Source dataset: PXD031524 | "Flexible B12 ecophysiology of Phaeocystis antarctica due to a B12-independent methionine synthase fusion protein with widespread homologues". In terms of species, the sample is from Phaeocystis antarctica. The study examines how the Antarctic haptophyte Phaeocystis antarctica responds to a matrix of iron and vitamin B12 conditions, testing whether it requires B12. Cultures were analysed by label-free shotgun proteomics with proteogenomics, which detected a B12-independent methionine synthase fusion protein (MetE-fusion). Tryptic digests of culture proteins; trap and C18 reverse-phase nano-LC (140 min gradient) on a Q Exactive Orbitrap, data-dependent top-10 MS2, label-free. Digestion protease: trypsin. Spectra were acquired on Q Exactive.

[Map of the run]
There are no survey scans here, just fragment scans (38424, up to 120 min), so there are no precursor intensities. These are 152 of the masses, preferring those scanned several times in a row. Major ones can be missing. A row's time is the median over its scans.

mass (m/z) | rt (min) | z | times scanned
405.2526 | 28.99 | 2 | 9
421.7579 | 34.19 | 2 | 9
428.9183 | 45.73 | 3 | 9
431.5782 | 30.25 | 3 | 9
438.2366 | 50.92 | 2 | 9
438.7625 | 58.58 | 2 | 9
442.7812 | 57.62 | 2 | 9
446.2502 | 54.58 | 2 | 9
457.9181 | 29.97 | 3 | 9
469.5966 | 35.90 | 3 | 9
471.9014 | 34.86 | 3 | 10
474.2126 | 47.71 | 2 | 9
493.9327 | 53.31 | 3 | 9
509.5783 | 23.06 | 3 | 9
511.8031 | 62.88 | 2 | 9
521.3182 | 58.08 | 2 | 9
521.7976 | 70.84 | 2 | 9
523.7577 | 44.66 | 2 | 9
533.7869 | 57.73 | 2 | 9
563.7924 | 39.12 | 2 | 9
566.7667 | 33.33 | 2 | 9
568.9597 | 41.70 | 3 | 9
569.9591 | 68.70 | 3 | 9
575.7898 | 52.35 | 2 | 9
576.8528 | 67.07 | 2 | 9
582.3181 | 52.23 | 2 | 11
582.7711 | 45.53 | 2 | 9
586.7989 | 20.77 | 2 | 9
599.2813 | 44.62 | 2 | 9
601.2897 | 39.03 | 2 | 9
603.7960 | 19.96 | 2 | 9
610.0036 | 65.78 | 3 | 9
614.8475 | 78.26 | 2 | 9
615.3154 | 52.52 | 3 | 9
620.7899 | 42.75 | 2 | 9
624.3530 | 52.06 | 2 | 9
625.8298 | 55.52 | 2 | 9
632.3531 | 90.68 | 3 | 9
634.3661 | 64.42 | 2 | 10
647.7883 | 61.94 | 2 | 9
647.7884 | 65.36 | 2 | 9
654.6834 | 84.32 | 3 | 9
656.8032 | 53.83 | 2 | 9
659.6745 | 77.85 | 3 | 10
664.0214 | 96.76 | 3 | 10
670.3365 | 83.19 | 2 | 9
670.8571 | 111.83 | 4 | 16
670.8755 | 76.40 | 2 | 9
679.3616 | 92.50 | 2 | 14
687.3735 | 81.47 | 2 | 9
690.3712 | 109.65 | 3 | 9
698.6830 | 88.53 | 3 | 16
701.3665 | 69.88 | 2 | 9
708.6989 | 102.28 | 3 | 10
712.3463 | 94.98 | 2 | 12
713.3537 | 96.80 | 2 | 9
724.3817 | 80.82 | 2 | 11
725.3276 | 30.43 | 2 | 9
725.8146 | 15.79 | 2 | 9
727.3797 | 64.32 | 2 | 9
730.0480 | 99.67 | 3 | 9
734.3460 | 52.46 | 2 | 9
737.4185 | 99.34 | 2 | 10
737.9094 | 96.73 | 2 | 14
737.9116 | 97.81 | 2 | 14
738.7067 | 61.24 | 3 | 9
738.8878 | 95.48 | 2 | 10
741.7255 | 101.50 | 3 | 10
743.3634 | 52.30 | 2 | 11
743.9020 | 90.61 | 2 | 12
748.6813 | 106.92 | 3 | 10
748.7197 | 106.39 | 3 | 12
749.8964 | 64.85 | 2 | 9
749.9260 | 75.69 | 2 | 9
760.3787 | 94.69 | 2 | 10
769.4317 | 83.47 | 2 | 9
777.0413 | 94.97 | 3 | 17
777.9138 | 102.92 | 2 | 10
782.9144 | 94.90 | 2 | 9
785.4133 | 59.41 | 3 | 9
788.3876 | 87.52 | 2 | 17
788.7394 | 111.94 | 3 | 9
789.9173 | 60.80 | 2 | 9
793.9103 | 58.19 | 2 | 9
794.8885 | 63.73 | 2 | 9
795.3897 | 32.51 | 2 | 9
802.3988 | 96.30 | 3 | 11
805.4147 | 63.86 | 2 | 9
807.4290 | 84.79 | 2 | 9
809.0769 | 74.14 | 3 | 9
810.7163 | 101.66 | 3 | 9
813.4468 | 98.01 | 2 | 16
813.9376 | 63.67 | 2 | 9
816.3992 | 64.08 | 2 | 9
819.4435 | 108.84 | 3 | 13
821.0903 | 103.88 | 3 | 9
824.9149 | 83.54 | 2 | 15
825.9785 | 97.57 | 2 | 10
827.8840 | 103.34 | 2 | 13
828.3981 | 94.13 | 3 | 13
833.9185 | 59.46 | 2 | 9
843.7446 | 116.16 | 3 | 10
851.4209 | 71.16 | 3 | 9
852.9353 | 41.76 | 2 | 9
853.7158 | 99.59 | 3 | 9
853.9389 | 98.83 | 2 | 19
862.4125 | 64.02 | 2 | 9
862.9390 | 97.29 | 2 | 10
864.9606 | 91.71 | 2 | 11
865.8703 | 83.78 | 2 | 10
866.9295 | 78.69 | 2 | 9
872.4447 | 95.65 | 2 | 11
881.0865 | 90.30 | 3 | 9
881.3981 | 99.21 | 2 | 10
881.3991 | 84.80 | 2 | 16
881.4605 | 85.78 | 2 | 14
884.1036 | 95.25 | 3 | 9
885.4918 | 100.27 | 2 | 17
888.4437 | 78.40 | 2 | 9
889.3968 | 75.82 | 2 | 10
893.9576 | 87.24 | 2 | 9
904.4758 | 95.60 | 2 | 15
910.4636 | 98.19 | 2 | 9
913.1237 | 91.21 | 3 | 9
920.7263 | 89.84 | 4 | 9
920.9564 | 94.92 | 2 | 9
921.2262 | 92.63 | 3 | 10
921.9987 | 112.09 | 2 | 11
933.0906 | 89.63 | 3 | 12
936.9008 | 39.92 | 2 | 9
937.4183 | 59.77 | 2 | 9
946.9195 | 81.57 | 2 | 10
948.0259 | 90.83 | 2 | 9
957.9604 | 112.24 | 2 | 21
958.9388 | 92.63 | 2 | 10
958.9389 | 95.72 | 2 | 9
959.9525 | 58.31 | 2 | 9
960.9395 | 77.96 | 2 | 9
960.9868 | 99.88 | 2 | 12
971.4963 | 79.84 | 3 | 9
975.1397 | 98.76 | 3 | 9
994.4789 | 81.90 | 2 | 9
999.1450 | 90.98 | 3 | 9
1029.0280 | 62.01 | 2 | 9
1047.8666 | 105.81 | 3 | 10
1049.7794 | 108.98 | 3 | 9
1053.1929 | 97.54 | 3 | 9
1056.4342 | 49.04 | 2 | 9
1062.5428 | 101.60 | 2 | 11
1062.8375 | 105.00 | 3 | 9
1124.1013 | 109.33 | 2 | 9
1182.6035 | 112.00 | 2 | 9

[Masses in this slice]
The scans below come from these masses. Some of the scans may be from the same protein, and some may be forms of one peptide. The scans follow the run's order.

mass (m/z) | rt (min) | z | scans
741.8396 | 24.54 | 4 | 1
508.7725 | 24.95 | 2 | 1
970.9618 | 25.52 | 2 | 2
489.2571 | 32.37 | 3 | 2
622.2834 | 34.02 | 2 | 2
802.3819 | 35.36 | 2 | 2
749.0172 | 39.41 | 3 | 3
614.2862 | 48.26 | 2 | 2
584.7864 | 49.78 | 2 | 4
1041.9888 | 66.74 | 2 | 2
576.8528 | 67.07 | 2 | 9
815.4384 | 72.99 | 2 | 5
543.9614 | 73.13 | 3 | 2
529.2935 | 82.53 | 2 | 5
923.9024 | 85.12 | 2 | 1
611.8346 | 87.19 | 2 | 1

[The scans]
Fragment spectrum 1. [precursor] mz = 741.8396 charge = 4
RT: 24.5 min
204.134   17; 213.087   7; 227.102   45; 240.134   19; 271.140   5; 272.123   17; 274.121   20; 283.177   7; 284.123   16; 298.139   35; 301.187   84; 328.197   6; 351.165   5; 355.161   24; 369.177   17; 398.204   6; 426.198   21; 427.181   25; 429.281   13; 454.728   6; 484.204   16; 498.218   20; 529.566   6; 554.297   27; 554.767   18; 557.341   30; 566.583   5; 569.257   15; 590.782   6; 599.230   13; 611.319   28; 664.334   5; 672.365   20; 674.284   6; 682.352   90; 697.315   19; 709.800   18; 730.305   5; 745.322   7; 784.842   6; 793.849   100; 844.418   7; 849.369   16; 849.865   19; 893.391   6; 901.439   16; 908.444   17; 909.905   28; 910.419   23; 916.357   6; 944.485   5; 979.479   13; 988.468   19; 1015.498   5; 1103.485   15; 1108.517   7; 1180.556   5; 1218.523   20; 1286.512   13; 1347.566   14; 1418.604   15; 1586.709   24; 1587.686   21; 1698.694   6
Fragment assignments: 204.134 = y2; 213.087 = internal-PD; 227.102 = internal-PE; 240.134 = b3-17; 271.140 = internal-AAQ; 272.123 = internal-AEA; 283.177 = y3-18; 284.123 = internal-PDA; 298.139 = internal-APE; 301.187 = y3; 355.161 = internal-PDAA; 369.177 = internal-AAPE; 426.198 = internal-PDAAA; 427.181 = internal-PEAE; 429.281 = y4; 454.728 = b10^2; 484.204 = internal-PAAED; 498.218 = internal-PEAEA; 529.566 = y17^3; 554.767 = b12^2; 557.341 = y6; 569.257 = internal-PEAEAA; 599.230 = internal-PAAEDD; 611.319 = b7; 664.334 = b8-18; 672.365 = y7; 674.284 = y14^2; 682.352 = b8; 709.800 = y15^2; 745.322 = y16^2; 784.842 = y17-18^2; 793.849 = y17^2; 844.418 = y9; 849.369 = y18-17^2; 849.865 = y18-17^2 isotope; 893.391 = y19^2; 901.439 = y10; 908.444 = b10; 979.479 = b11; 988.468 = y11; 1103.485 = y12; 1108.517 = b12; 1218.523 = y13; 1347.566 = y14; 1418.604 = y15; 1586.709 = y17
Candidate: GAKPDAAAPEAEAAQPAAEDDSGGDDGAKPGK (0.99)
Source protein: ShKT domain-containing protein (PANT1444_LOCUS5542, A0A7S0E963)

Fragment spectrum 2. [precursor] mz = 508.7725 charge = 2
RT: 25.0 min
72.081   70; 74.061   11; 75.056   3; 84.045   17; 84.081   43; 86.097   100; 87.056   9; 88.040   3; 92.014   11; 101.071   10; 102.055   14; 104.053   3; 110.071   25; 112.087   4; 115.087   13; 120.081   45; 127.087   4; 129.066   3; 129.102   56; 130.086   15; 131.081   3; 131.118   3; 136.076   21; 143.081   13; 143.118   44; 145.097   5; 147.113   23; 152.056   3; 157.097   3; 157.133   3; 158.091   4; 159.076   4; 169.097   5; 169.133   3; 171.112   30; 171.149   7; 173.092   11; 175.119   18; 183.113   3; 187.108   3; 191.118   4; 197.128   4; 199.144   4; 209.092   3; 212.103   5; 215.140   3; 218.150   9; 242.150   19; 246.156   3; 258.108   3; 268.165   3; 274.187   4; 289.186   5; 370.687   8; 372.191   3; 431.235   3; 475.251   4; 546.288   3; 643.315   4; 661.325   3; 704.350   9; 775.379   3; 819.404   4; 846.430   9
Fragment assignments: 84.081 = Imm-K-17; 86.097 = Imm-L/I; 88.040 = Imm-D; 129.102 = y1-18; 130.086 = y1-17; 143.118 = a2; 147.113 = y1; 171.112 = b2; 218.150 = y2; 242.150 = b3; 258.108 = internal-AAD; 289.186 = y3; 475.251 = y5; 546.288 = y6; 704.350 = y8; 846.430 = y10
Candidate: GIAASAAADAAK (0.99)
Source protein: ABC transporter domain-containing protein (PANT1444_LOCUS7895, A0A7S0EGV6)

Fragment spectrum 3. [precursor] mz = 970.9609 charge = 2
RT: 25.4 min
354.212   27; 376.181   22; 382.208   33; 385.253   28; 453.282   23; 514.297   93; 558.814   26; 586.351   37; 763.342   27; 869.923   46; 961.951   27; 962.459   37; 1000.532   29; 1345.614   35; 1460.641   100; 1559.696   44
Fragment assignments: 354.212 = a5; 382.208 = b5; 385.253 = y3; 514.297 = y4; 869.923 = y15-17^2; 961.951 = parent-18^2; 962.459 = parent-17^2; 1000.532 = y8; 1345.614 = y11; 1460.641 = y12; 1559.696 = y13
Candidate: AGGPVVDDDDDKKDEPIR (0.90)
Source protein: AAA+ ATPase domain-containing protein (PANT1444_LOCUS8065, A0A7S0EFJ1)

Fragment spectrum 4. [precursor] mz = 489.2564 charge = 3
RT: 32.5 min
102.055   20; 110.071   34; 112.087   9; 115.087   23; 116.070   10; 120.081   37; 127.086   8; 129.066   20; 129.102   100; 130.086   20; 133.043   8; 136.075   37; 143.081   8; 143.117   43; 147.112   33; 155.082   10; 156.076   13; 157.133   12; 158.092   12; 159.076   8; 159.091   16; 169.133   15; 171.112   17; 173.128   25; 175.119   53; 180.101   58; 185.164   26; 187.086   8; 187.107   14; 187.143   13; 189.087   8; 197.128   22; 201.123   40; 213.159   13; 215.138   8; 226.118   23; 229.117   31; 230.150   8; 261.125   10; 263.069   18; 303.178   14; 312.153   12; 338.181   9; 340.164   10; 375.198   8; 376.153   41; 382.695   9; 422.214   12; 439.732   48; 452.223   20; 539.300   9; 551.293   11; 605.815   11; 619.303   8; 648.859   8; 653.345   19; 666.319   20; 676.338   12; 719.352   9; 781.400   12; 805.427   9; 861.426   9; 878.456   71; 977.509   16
Fragment assignments: 110.071 = Imm-H; 112.087 = Imm-R-17; 158.092 = y1-17; 175.119 = y1; 197.128 = b2-64; 261.125 = b2; 303.178 = y2; 312.153 = b3-64; 376.153 = b3; 382.695 = y6-17^2; 439.732 = y7^2; 539.300 = y4; 653.345 = y5; 781.400 = y6; 861.426 = y7-17; 878.456 = y7
Candidate: IM(ox)DLVPQNVHQR (0.99)
Source protein: fructose-bisphosphatase (PANT1444_LOCUS8396, A0A7S0HLS7)

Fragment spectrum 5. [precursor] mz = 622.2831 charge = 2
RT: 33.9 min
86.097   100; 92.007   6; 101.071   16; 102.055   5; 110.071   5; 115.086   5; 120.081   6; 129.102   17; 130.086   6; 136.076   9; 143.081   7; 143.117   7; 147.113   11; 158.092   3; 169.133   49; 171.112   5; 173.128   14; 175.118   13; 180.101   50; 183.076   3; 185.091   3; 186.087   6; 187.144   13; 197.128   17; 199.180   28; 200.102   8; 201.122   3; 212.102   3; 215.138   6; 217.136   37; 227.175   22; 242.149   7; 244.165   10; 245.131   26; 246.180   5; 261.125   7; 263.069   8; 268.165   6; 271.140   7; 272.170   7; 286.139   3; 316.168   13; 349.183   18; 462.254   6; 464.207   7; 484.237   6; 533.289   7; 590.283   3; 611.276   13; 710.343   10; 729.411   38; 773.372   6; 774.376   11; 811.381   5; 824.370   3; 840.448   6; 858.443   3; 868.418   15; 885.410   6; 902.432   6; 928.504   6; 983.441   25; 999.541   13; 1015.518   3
Fragment assignments: 86.097 = Imm-L/I; 120.081 = Imm-F; 158.092 = y1-17; 175.118 = y1; 197.128 = b2-64; 261.125 = b2; 349.183 = y3; 464.207 = y4; 590.283 = parent-64^2; 611.276 = y5; 710.343 = y6; 811.381 = y7; 868.418 = y8; 983.441 = y9
Candidate: LM(ox)DGTVFDSSR (0.99)
Source protein: peptidylprolyl isomerase (PANT1444_LOCUS14885, A0A7S0EZY9)

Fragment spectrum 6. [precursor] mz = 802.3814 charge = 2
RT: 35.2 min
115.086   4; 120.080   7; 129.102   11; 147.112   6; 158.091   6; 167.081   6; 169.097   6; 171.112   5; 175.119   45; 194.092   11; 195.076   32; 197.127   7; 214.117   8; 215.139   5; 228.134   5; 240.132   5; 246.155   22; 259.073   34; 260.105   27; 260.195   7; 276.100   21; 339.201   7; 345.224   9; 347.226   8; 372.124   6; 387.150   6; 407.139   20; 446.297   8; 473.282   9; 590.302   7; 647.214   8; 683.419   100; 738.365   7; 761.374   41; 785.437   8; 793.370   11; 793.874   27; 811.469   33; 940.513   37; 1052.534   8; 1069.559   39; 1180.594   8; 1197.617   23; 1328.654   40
Fragment assignments: 158.091 = y1-17; 171.112 = internal-VA; 175.119 = y1; 228.134 = internal-QV; 246.155 = y2; 259.073 = b2-17; 260.105 = internal-MQ; 276.100 = b2; 339.201 = internal-QPL; 345.224 = y3; 387.150 = internal-QEE; 407.139 = b3; 473.282 = y4; 590.302 = y10-18^2; 647.214 = b5-17; 683.419 = y6; 793.370 = parent-18^2; 793.874 = parent-17^2; 811.469 = y7; 940.513 = y8; 1052.534 = y9-17; 1069.559 = y9; 1180.594 = y10-17; 1197.617 = y10; 1328.654 = y11
Candidate: QM(ox)MQEEQPLQVAR (0.99)
Source protein: AAA+ ATPase domain-containing protein (PANT1444_LOCUS8065, A0A7S0EFJ1)

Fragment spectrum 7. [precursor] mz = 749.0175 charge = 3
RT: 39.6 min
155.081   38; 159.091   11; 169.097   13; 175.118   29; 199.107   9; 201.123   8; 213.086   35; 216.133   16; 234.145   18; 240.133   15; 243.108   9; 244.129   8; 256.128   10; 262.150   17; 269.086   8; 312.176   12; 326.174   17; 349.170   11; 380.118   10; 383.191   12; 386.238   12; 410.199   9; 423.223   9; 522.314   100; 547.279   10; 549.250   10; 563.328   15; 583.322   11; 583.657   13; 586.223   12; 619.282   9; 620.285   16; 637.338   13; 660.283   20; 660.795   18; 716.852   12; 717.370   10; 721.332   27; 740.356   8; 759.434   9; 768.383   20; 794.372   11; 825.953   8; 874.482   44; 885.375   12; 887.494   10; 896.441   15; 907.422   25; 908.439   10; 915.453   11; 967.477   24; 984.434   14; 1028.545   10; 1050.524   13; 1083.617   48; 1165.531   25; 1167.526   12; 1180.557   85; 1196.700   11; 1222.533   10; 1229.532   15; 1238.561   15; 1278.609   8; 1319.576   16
Fragment assignments: 159.091 = Imm-W; 216.133 = a3; 234.145 = y2; 240.133 = internal-PAA; 244.129 = b3; 256.128 = internal-TPG; 349.170 = y3; 410.199 = internal-PGTPG; 549.250 = y5; 620.285 = y6; 721.332 = y7; 768.383 = b9; 907.422 = y8; 908.439 = b11-18; 1222.533 = y12; 1319.576 = y13
Candidate: AATPAASTPGTPGGNSWTAAEDSK (0.90)
Source protein: Myb-like domain-containing protein (PANT1444_LOCUS1243, A0A7S0H9S8)

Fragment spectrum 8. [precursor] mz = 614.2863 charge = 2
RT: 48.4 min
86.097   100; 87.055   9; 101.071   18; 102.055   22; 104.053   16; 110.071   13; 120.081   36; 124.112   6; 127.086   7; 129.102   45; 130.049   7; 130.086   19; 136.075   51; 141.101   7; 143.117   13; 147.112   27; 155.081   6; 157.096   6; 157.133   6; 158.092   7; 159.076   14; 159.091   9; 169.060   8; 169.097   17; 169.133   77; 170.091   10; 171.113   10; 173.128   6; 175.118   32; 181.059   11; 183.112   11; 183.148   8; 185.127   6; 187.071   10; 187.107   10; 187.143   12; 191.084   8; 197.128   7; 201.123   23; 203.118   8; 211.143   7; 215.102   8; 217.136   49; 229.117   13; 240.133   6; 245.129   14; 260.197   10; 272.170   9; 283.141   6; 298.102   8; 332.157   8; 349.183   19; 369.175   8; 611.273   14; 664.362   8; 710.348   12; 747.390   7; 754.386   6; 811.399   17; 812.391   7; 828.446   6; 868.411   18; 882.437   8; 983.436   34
Compared with scan 5, this peptide measures about 15.99 Da lighter. Shared peaks include scan 5's y1, y3, y5, y6, y7, y8 and y9. Moved by the same mass: that scan's b2 to 245.129.
Fragment assignments: 86.097 = Imm-L/I; 104.053 = Imm-M; 120.081 = Imm-F; 158.092 = y1-17; 175.118 = y1; 217.136 = a2; 245.129 = b2; 332.157 = y3-17; 349.183 = y3; 611.273 = y5; 710.348 = y6; 811.399 = y7; 868.411 = y8; 983.436 = y9
Candidate: LMDGTVFDSSR (0.99)
Source protein: peptidylprolyl isomerase (PANT1444_LOCUS14885, A0A7S0EZY9)

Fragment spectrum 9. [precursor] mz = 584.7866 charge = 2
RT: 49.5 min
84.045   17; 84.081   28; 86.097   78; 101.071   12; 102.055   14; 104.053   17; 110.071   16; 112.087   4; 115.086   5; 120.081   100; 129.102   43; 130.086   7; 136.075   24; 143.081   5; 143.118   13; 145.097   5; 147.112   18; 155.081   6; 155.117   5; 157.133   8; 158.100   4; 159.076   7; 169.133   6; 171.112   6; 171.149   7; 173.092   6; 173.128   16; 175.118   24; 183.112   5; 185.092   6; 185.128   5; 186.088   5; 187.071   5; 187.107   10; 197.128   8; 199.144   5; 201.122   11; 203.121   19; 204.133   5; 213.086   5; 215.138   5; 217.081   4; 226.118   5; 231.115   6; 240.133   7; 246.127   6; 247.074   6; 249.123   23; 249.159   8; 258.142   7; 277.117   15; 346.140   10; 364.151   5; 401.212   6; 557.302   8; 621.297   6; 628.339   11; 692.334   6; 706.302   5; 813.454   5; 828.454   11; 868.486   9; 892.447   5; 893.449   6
Fragment assignments: 84.045 = Imm-E-18; 86.097 = Imm-L/I; 102.055 = Imm-E; 104.053 = Imm-M; 112.087 = Imm-R-17; 120.081 = Imm-F; 175.118 = y1; 249.123 = a2; 277.117 = b2; 346.140 = b3-18; 364.151 = b3; 557.302 = y5-64; 621.297 = y5; 628.339 = y6-64; 692.334 = y6; 828.454 = y8-64; 892.447 = y8
Candidate: FESIAGLEM(ox)R (0.99)
Source protein: glycine--tRNA ligase (PANT1444_LOCUS16944, A0A7S0HU55)

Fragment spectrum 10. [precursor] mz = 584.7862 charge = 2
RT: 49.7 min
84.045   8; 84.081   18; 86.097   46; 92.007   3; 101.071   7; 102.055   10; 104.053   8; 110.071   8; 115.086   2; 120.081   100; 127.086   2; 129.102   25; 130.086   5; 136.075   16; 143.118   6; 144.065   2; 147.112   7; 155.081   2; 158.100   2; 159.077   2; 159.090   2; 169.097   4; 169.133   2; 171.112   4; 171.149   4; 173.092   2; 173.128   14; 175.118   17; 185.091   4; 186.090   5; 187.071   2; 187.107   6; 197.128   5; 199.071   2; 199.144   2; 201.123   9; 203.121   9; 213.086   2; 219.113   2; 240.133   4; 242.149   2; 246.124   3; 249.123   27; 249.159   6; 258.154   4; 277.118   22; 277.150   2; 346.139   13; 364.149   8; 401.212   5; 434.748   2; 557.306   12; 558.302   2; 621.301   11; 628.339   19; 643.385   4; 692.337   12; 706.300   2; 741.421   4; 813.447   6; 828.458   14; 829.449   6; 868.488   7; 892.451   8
Same precursor as scan 9 and at about the same time. The peaks in common include that scan's b2, b3, y1, y5, y6 and y8.
Fragment assignments: 84.045 = Imm-E-18; 86.097 = Imm-L/I; 102.055 = Imm-E; 104.053 = Imm-M; 120.081 = Imm-F; 143.118 = internal-GL-28; 171.112 = internal-GL; 173.128 = internal-SI-28; 175.118 = y1; 201.123 = internal-SI; 242.149 = internal-IAG; 249.123 = a2; 258.154 = y2-64; 277.118 = b2; 346.139 = b3-18; 364.149 = b3; 557.306 = y5-64; 621.301 = y5; 628.339 = y6-64; 692.337 = y6; 741.421 = y7-64; 828.458 = y8-64; 892.451 = y8
Candidate: FESIAGLEM(ox)R (0.99)
Source protein: glycine--tRNA ligase (PANT1444_LOCUS16944, A0A7S0HU55)

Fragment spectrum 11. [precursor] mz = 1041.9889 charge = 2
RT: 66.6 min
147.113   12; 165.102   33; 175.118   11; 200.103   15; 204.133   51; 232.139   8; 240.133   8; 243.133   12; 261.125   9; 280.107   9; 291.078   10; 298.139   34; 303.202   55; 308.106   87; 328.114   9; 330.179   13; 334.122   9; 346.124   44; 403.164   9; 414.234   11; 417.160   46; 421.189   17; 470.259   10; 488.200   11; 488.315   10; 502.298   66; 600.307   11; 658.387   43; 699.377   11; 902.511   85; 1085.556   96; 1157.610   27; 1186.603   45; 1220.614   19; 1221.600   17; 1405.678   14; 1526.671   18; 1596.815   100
Fragment assignments: 147.113 = y1; 200.103 = internal-AQ; 204.133 = y2; 243.133 = internal-LE; 280.107 = a2; 303.202 = y3; 308.106 = b2; 403.164 = internal-C(cam)LE; 414.234 = y4-17; 421.189 = b3; 502.298 = y5; 658.387 = y7; 902.511 = y9; 1220.614 = y12; 1405.678 = y14
Candidate: FC(cam)LEQNAGNM(ox)PFGVAQVGK (0.99)
Source protein: glycine--tRNA ligase (PANT1444_LOCUS16944, A0A7S0HU55)

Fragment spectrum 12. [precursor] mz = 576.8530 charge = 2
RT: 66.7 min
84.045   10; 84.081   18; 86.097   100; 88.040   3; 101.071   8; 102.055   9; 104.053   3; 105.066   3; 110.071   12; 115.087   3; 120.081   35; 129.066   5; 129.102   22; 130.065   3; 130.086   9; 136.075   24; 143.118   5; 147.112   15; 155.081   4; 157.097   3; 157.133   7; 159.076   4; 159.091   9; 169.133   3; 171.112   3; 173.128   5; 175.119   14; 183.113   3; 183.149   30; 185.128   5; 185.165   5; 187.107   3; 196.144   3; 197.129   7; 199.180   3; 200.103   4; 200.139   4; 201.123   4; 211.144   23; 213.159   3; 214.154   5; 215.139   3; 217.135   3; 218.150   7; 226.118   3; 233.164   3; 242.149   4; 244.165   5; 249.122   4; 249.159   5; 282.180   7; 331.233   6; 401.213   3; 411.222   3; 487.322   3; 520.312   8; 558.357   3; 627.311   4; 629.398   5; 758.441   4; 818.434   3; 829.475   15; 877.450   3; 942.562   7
Fragment assignments: 84.045 = Imm-E-18; 84.081 = Imm-K-17; 86.097 = Imm-L/I; 101.071 = internal-AG-28; 102.055 = Imm-E; 129.066 = internal-AG; 129.102 = y1-18; 130.086 = y1-17; 147.112 = y1; 157.097 = internal-GV; 157.133 = internal-LA-28; 183.149 = a2; 185.128 = internal-LA; 185.165 = internal-VL-28; 200.103 = internal-AAG; 200.139 = y2-18; 201.123 = y2-17; 211.144 = b2; 213.159 = internal-VL; 218.150 = y2; 282.180 = internal-PLA; 331.233 = y3; 411.222 = internal-PLAE; 487.322 = y5; 520.312 = y11^2; 558.357 = y6; 629.398 = y7; 758.441 = y8; 829.475 = y9; 942.562 = y10
Candidate: LPLAEAAGVLAK (0.99)
Source protein: glycine--tRNA ligase (PANT1444_LOCUS16944, A0A7S0HU55)

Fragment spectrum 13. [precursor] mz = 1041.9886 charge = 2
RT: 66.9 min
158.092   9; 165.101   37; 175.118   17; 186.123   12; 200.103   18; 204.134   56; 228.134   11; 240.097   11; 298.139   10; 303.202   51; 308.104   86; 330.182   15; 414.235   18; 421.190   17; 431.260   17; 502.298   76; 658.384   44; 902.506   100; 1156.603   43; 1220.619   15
Same precursor as scan 11 and at about the same time. The peaks in common include that scan's b2, b3, y2, y3, y5, y7 and y9.
Fragment assignments: 186.123 = y2-18; 200.103 = internal-AQ; 204.134 = y2; 228.134 = internal-QV; 303.202 = y3; 308.104 = b2; 414.235 = y4-17; 421.190 = b3; 431.260 = y4; 502.298 = y5; 658.384 = y7; 902.506 = y9; 1156.603 = y12-64
Candidate: FC(cam)LEQNAGNM(ox)PFGVAQVGK (0.99)
Source protein: glycine--tRNA ligase (PANT1444_LOCUS16944, A0A7S0HU55)

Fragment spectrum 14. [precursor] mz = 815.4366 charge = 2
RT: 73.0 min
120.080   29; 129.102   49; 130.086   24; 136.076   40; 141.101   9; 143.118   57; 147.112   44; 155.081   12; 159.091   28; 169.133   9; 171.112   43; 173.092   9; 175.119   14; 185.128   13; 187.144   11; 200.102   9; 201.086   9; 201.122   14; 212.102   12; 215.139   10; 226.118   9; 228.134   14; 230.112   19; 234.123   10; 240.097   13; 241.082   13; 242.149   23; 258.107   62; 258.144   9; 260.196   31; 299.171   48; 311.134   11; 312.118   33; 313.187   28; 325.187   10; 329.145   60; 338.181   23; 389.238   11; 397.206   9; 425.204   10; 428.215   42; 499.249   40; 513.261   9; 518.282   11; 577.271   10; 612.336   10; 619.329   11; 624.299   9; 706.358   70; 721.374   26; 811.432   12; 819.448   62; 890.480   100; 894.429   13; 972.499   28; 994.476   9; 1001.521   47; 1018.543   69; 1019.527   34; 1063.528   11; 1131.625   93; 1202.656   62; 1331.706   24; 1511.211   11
Fragment assignments: 129.102 = y1-18; 130.086 = y1-17; 143.118 = a2; 147.112 = y1; 171.112 = b2; 173.092 = internal-EA-28; 185.128 = internal-AL; 200.102 = internal-QA; 201.086 = internal-EA; 201.122 = internal-LS; 228.134 = internal-VQ; 230.112 = internal-QE-28; 240.097 = internal-QE-18; 242.149 = internal-LQ; 258.107 = internal-QE; 260.196 = y2; 299.171 = b3; 311.134 = internal-QEA-18; 313.187 = internal-ALQ; 329.145 = internal-QEA; 389.238 = y3; 428.215 = b4; 499.249 = b5; 518.282 = y4; 612.336 = b6; 619.329 = y5; 706.358 = y6; 721.374 = y13-18^2; 811.432 = b8; 819.448 = y7; 890.480 = y8; 1001.521 = y9-17; 1018.543 = y9; 1131.625 = y10; 1202.656 = y11; 1331.706 = y12
Candidate: AVQEALQALSTEELK (0.99)
Source protein: glycine--tRNA ligase (PANT1444_LOCUS16944, A0A7S0HU55)

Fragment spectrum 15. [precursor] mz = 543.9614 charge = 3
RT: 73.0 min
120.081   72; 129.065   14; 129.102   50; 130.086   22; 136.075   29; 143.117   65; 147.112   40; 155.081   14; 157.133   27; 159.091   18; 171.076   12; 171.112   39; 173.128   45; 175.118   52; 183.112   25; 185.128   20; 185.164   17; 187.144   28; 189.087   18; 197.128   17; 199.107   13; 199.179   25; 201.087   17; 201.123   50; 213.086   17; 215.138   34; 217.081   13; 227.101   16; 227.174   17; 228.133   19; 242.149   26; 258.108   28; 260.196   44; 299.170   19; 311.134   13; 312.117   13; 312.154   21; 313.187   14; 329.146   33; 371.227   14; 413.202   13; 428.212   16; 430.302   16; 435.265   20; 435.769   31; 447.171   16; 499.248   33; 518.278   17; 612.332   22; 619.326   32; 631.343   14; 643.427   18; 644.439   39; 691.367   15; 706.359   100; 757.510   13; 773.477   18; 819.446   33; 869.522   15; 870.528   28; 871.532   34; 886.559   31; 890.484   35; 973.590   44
Same neutral mass as scan 14, at another charge and at about the same time. Recurring here: that scan's b6, y1, y2, y4, y5, y6, y7 and y8.
Fragment assignments: 129.102 = y1-18; 130.086 = y1-17; 143.117 = a2; 147.112 = y1; 171.112 = b2; 260.196 = y2; 299.170 = b3; 311.134 = internal-QEA-18; 313.187 = internal-ALQ; 329.146 = internal-QEA; 371.227 = y3-18; 428.212 = b4; 447.171 = internal-STEE; 499.248 = b5; 518.278 = y4; 612.332 = b6; 619.326 = y5; 706.359 = y6; 819.446 = y7; 890.484 = y8
Candidate: AVQEALQALSTEELK (0.99)
Source protein: glycine--tRNA ligase (PANT1444_LOCUS16944, A0A7S0HU55)

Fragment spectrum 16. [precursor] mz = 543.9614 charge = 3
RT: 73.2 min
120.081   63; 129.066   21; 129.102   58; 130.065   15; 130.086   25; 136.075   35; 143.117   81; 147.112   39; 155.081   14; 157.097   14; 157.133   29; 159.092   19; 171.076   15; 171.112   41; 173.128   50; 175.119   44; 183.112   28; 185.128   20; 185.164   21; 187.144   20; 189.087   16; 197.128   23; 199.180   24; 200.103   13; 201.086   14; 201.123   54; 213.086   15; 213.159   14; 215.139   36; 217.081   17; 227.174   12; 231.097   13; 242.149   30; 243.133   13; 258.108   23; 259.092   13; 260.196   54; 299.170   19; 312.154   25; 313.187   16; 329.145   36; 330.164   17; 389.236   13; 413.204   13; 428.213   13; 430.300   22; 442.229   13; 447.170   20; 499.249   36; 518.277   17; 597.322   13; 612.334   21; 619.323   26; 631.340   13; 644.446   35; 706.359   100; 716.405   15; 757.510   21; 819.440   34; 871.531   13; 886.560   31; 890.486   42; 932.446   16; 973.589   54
The same precursor as scan 15 and at about the same time. The peaks in common include scan 15's b6, y1, y2, y4, y5, y6, y7 and y8.
Fragment assignments: 129.102 = y1-18; 130.086 = y1-17; 143.117 = a2; 147.112 = y1; 171.112 = b2; 260.196 = y2; 299.170 = b3; 313.187 = internal-ALQ; 329.145 = internal-QEA; 389.236 = y3; 428.213 = b4; 442.229 = internal-QEAL; 447.170 = internal-STEE; 499.249 = b5; 518.277 = y4; 612.334 = b6; 619.323 = y5; 706.359 = y6; 819.440 = y7; 890.486 = y8
Candidate: AVQEALQALSTEELK (0.99)
Source protein: glycine--tRNA ligase (PANT1444_LOCUS16944, A0A7S0HU55)

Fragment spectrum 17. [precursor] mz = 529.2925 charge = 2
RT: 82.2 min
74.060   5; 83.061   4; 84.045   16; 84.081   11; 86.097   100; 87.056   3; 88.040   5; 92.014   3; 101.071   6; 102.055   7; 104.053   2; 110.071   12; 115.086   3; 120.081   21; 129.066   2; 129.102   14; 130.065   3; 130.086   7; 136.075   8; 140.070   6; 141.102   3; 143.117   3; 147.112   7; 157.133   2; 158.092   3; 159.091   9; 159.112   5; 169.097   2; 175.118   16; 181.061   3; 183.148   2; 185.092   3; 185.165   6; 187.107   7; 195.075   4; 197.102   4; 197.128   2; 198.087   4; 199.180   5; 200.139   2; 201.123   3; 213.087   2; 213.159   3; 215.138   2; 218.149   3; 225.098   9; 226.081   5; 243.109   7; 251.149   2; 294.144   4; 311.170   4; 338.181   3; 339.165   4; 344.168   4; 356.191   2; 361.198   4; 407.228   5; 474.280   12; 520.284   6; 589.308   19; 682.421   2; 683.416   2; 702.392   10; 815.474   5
Fragment assignments: 84.045 = Imm-Q-17; 86.097 = Imm-L/I; 87.056 = Imm-N; 88.040 = Imm-D; 101.071 = a1; 158.092 = y1-17; 159.091 = Imm-W; 175.118 = y1; 225.098 = b2-18; 226.081 = b2-17; 243.109 = b2; 338.181 = b3-18; 339.165 = b3-17; 344.168 = y2-17; 356.191 = b3; 361.198 = y2; 474.280 = y3; 520.284 = parent-18^2; 589.308 = y4; 702.392 = y5; 815.474 = y6
Candidate: QNLIDLWR (0.99)
Source protein: glycine--tRNA ligase (PANT1444_LOCUS16944, A0A7S0HU55)

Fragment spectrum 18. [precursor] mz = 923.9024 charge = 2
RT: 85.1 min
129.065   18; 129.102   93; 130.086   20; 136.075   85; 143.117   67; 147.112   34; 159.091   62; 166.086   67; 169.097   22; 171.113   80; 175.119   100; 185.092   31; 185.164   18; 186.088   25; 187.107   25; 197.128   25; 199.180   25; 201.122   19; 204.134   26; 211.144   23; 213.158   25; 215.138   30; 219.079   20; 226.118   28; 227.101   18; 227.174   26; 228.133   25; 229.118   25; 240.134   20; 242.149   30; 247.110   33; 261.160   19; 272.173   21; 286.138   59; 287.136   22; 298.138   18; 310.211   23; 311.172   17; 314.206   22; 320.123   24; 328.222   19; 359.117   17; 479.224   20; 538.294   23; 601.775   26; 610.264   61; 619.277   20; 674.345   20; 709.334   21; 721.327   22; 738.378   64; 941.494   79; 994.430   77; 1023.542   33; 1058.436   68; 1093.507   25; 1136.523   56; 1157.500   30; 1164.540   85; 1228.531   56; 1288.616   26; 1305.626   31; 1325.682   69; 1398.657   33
Fragment assignments: 129.102 = y1-18; 130.086 = y1-17; 147.112 = y1; 359.117 = b4; 479.224 = y4; 610.264 = y5; 619.277 = b6; 709.334 = y6; 994.430 = y9-64; 1058.436 = y9; 1157.500 = y10; 1164.540 = y11-64; 1228.531 = y11
Candidate: ADGDFLAVSM(ox)DVMC(cam)ATK (0.90)
Source protein: Glucosamine/galactosamine-6-phosphate isomerase domain-containing protein (PANT1444_LOCUS14447, A0A6T7SY00)

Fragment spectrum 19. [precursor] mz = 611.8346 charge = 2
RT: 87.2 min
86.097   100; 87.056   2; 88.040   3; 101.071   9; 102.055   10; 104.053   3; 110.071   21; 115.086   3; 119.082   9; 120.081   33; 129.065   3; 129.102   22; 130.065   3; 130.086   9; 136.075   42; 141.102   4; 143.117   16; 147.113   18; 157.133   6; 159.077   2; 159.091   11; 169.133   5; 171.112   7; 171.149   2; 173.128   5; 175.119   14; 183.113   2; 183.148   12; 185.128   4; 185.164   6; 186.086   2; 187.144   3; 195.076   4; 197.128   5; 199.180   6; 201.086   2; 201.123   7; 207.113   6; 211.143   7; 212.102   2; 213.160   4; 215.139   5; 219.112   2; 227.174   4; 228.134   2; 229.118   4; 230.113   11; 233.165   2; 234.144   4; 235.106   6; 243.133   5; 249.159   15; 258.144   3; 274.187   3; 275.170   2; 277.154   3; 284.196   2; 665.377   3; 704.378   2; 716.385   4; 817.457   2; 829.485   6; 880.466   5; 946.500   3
Fragment assignments: 86.097 = Imm-L/I; 88.040 = Imm-D; 102.055 = Imm-E; 129.102 = y1-18; 130.086 = y1-17; 136.075 = Imm-Y; 147.113 = y1; 234.144 = y2; 249.159 = a2; 277.154 = b2; 704.378 = y6; 817.457 = y7; 946.500 = y8
Candidate: YLELEDLISK (0.40)
Source protein: ABC transporter domain-containing protein (PANT1444_LOCUS7895, A0A7S0EGV6), if the peptide is right

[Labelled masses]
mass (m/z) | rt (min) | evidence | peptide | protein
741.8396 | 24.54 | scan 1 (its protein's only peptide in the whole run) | GAKPDAAAPEAEAAQPAAEDDSGGDDGAKPGK | ShKT domain-containing protein (A0A7S0E963) (rests on one peptide)
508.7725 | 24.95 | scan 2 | GIAASAAADAAK | ABC transporter domain-containing protein (A0A7S0EGV6)
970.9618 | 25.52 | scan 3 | AGGPVVDDDDDKKDEPIR | AAA+ ATPase domain-containing protein (A0A7S0EFJ1)
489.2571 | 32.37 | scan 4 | IM(ox)DLVPQNVHQR | fructose-bisphosphatase (A0A7S0HLS7)
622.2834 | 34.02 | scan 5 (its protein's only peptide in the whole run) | LM(ox)DGTVFDSSR | peptidylprolyl isomerase (A0A7S0EZY9) (rests on one peptide)
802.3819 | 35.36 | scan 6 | QM(ox)MQEEQPLQVAR | AAA+ ATPase domain-containing protein (A0A7S0EFJ1)
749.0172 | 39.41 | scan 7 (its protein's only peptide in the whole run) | AATPAASTPGTPGGNSWTAAEDSK | Myb-like domain-containing protein (A0A7S0H9S8) (rests on one peptide)
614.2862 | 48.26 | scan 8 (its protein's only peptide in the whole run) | LMDGTVFDSSR | peptidylprolyl isomerase (A0A7S0EZY9) (rests on one peptide)
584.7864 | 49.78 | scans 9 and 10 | FESIAGLEM(ox)R | glycine--tRNA ligase (A0A7S0HU55)
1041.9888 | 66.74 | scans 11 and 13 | FC(cam)LEQNAGNM(ox)PFGVAQVGK | glycine--tRNA ligase (A0A7S0HU55)
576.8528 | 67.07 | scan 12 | LPLAEAAGVLAK | glycine--tRNA ligase (A0A7S0HU55)
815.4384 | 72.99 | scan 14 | AVQEALQALSTEELK | glycine--tRNA ligase (A0A7S0HU55)
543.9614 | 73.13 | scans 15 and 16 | AVQEALQALSTEELK | glycine--tRNA ligase (A0A7S0HU55)
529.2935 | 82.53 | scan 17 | QNLIDLWR | glycine--tRNA ligase (A0A7S0HU55)
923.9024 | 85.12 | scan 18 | ADGDFLAVSM(ox)DVMC(cam)ATK | Glucosamine/galactosamine-6-phosphate isomerase domain-containing protein (A0A6T7SY00)
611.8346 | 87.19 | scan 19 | YLELEDLISK (only a guess) | ABC transporter domain-containing protein (A0A7S0EGV6), if the peptide is right

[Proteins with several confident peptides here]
- Scans 3 and 6: 2 peptides of AAA+ ATPase domain-containing protein (PANT1444_LOCUS8065, A0A7S0EFJ1). These scans cover residues 2-19 and 81-93 of its 306 residues.
- Scans 9, 10, 11, 12, 13, 14, 15, 16 and 17: 5 peptides of glycine--tRNA ligase (PANT1444_LOCUS16944, A0A7S0HU55). These scans cover residues 66-73, 218-236, 273-282, 423-437 and 633-644 of its 712 residues.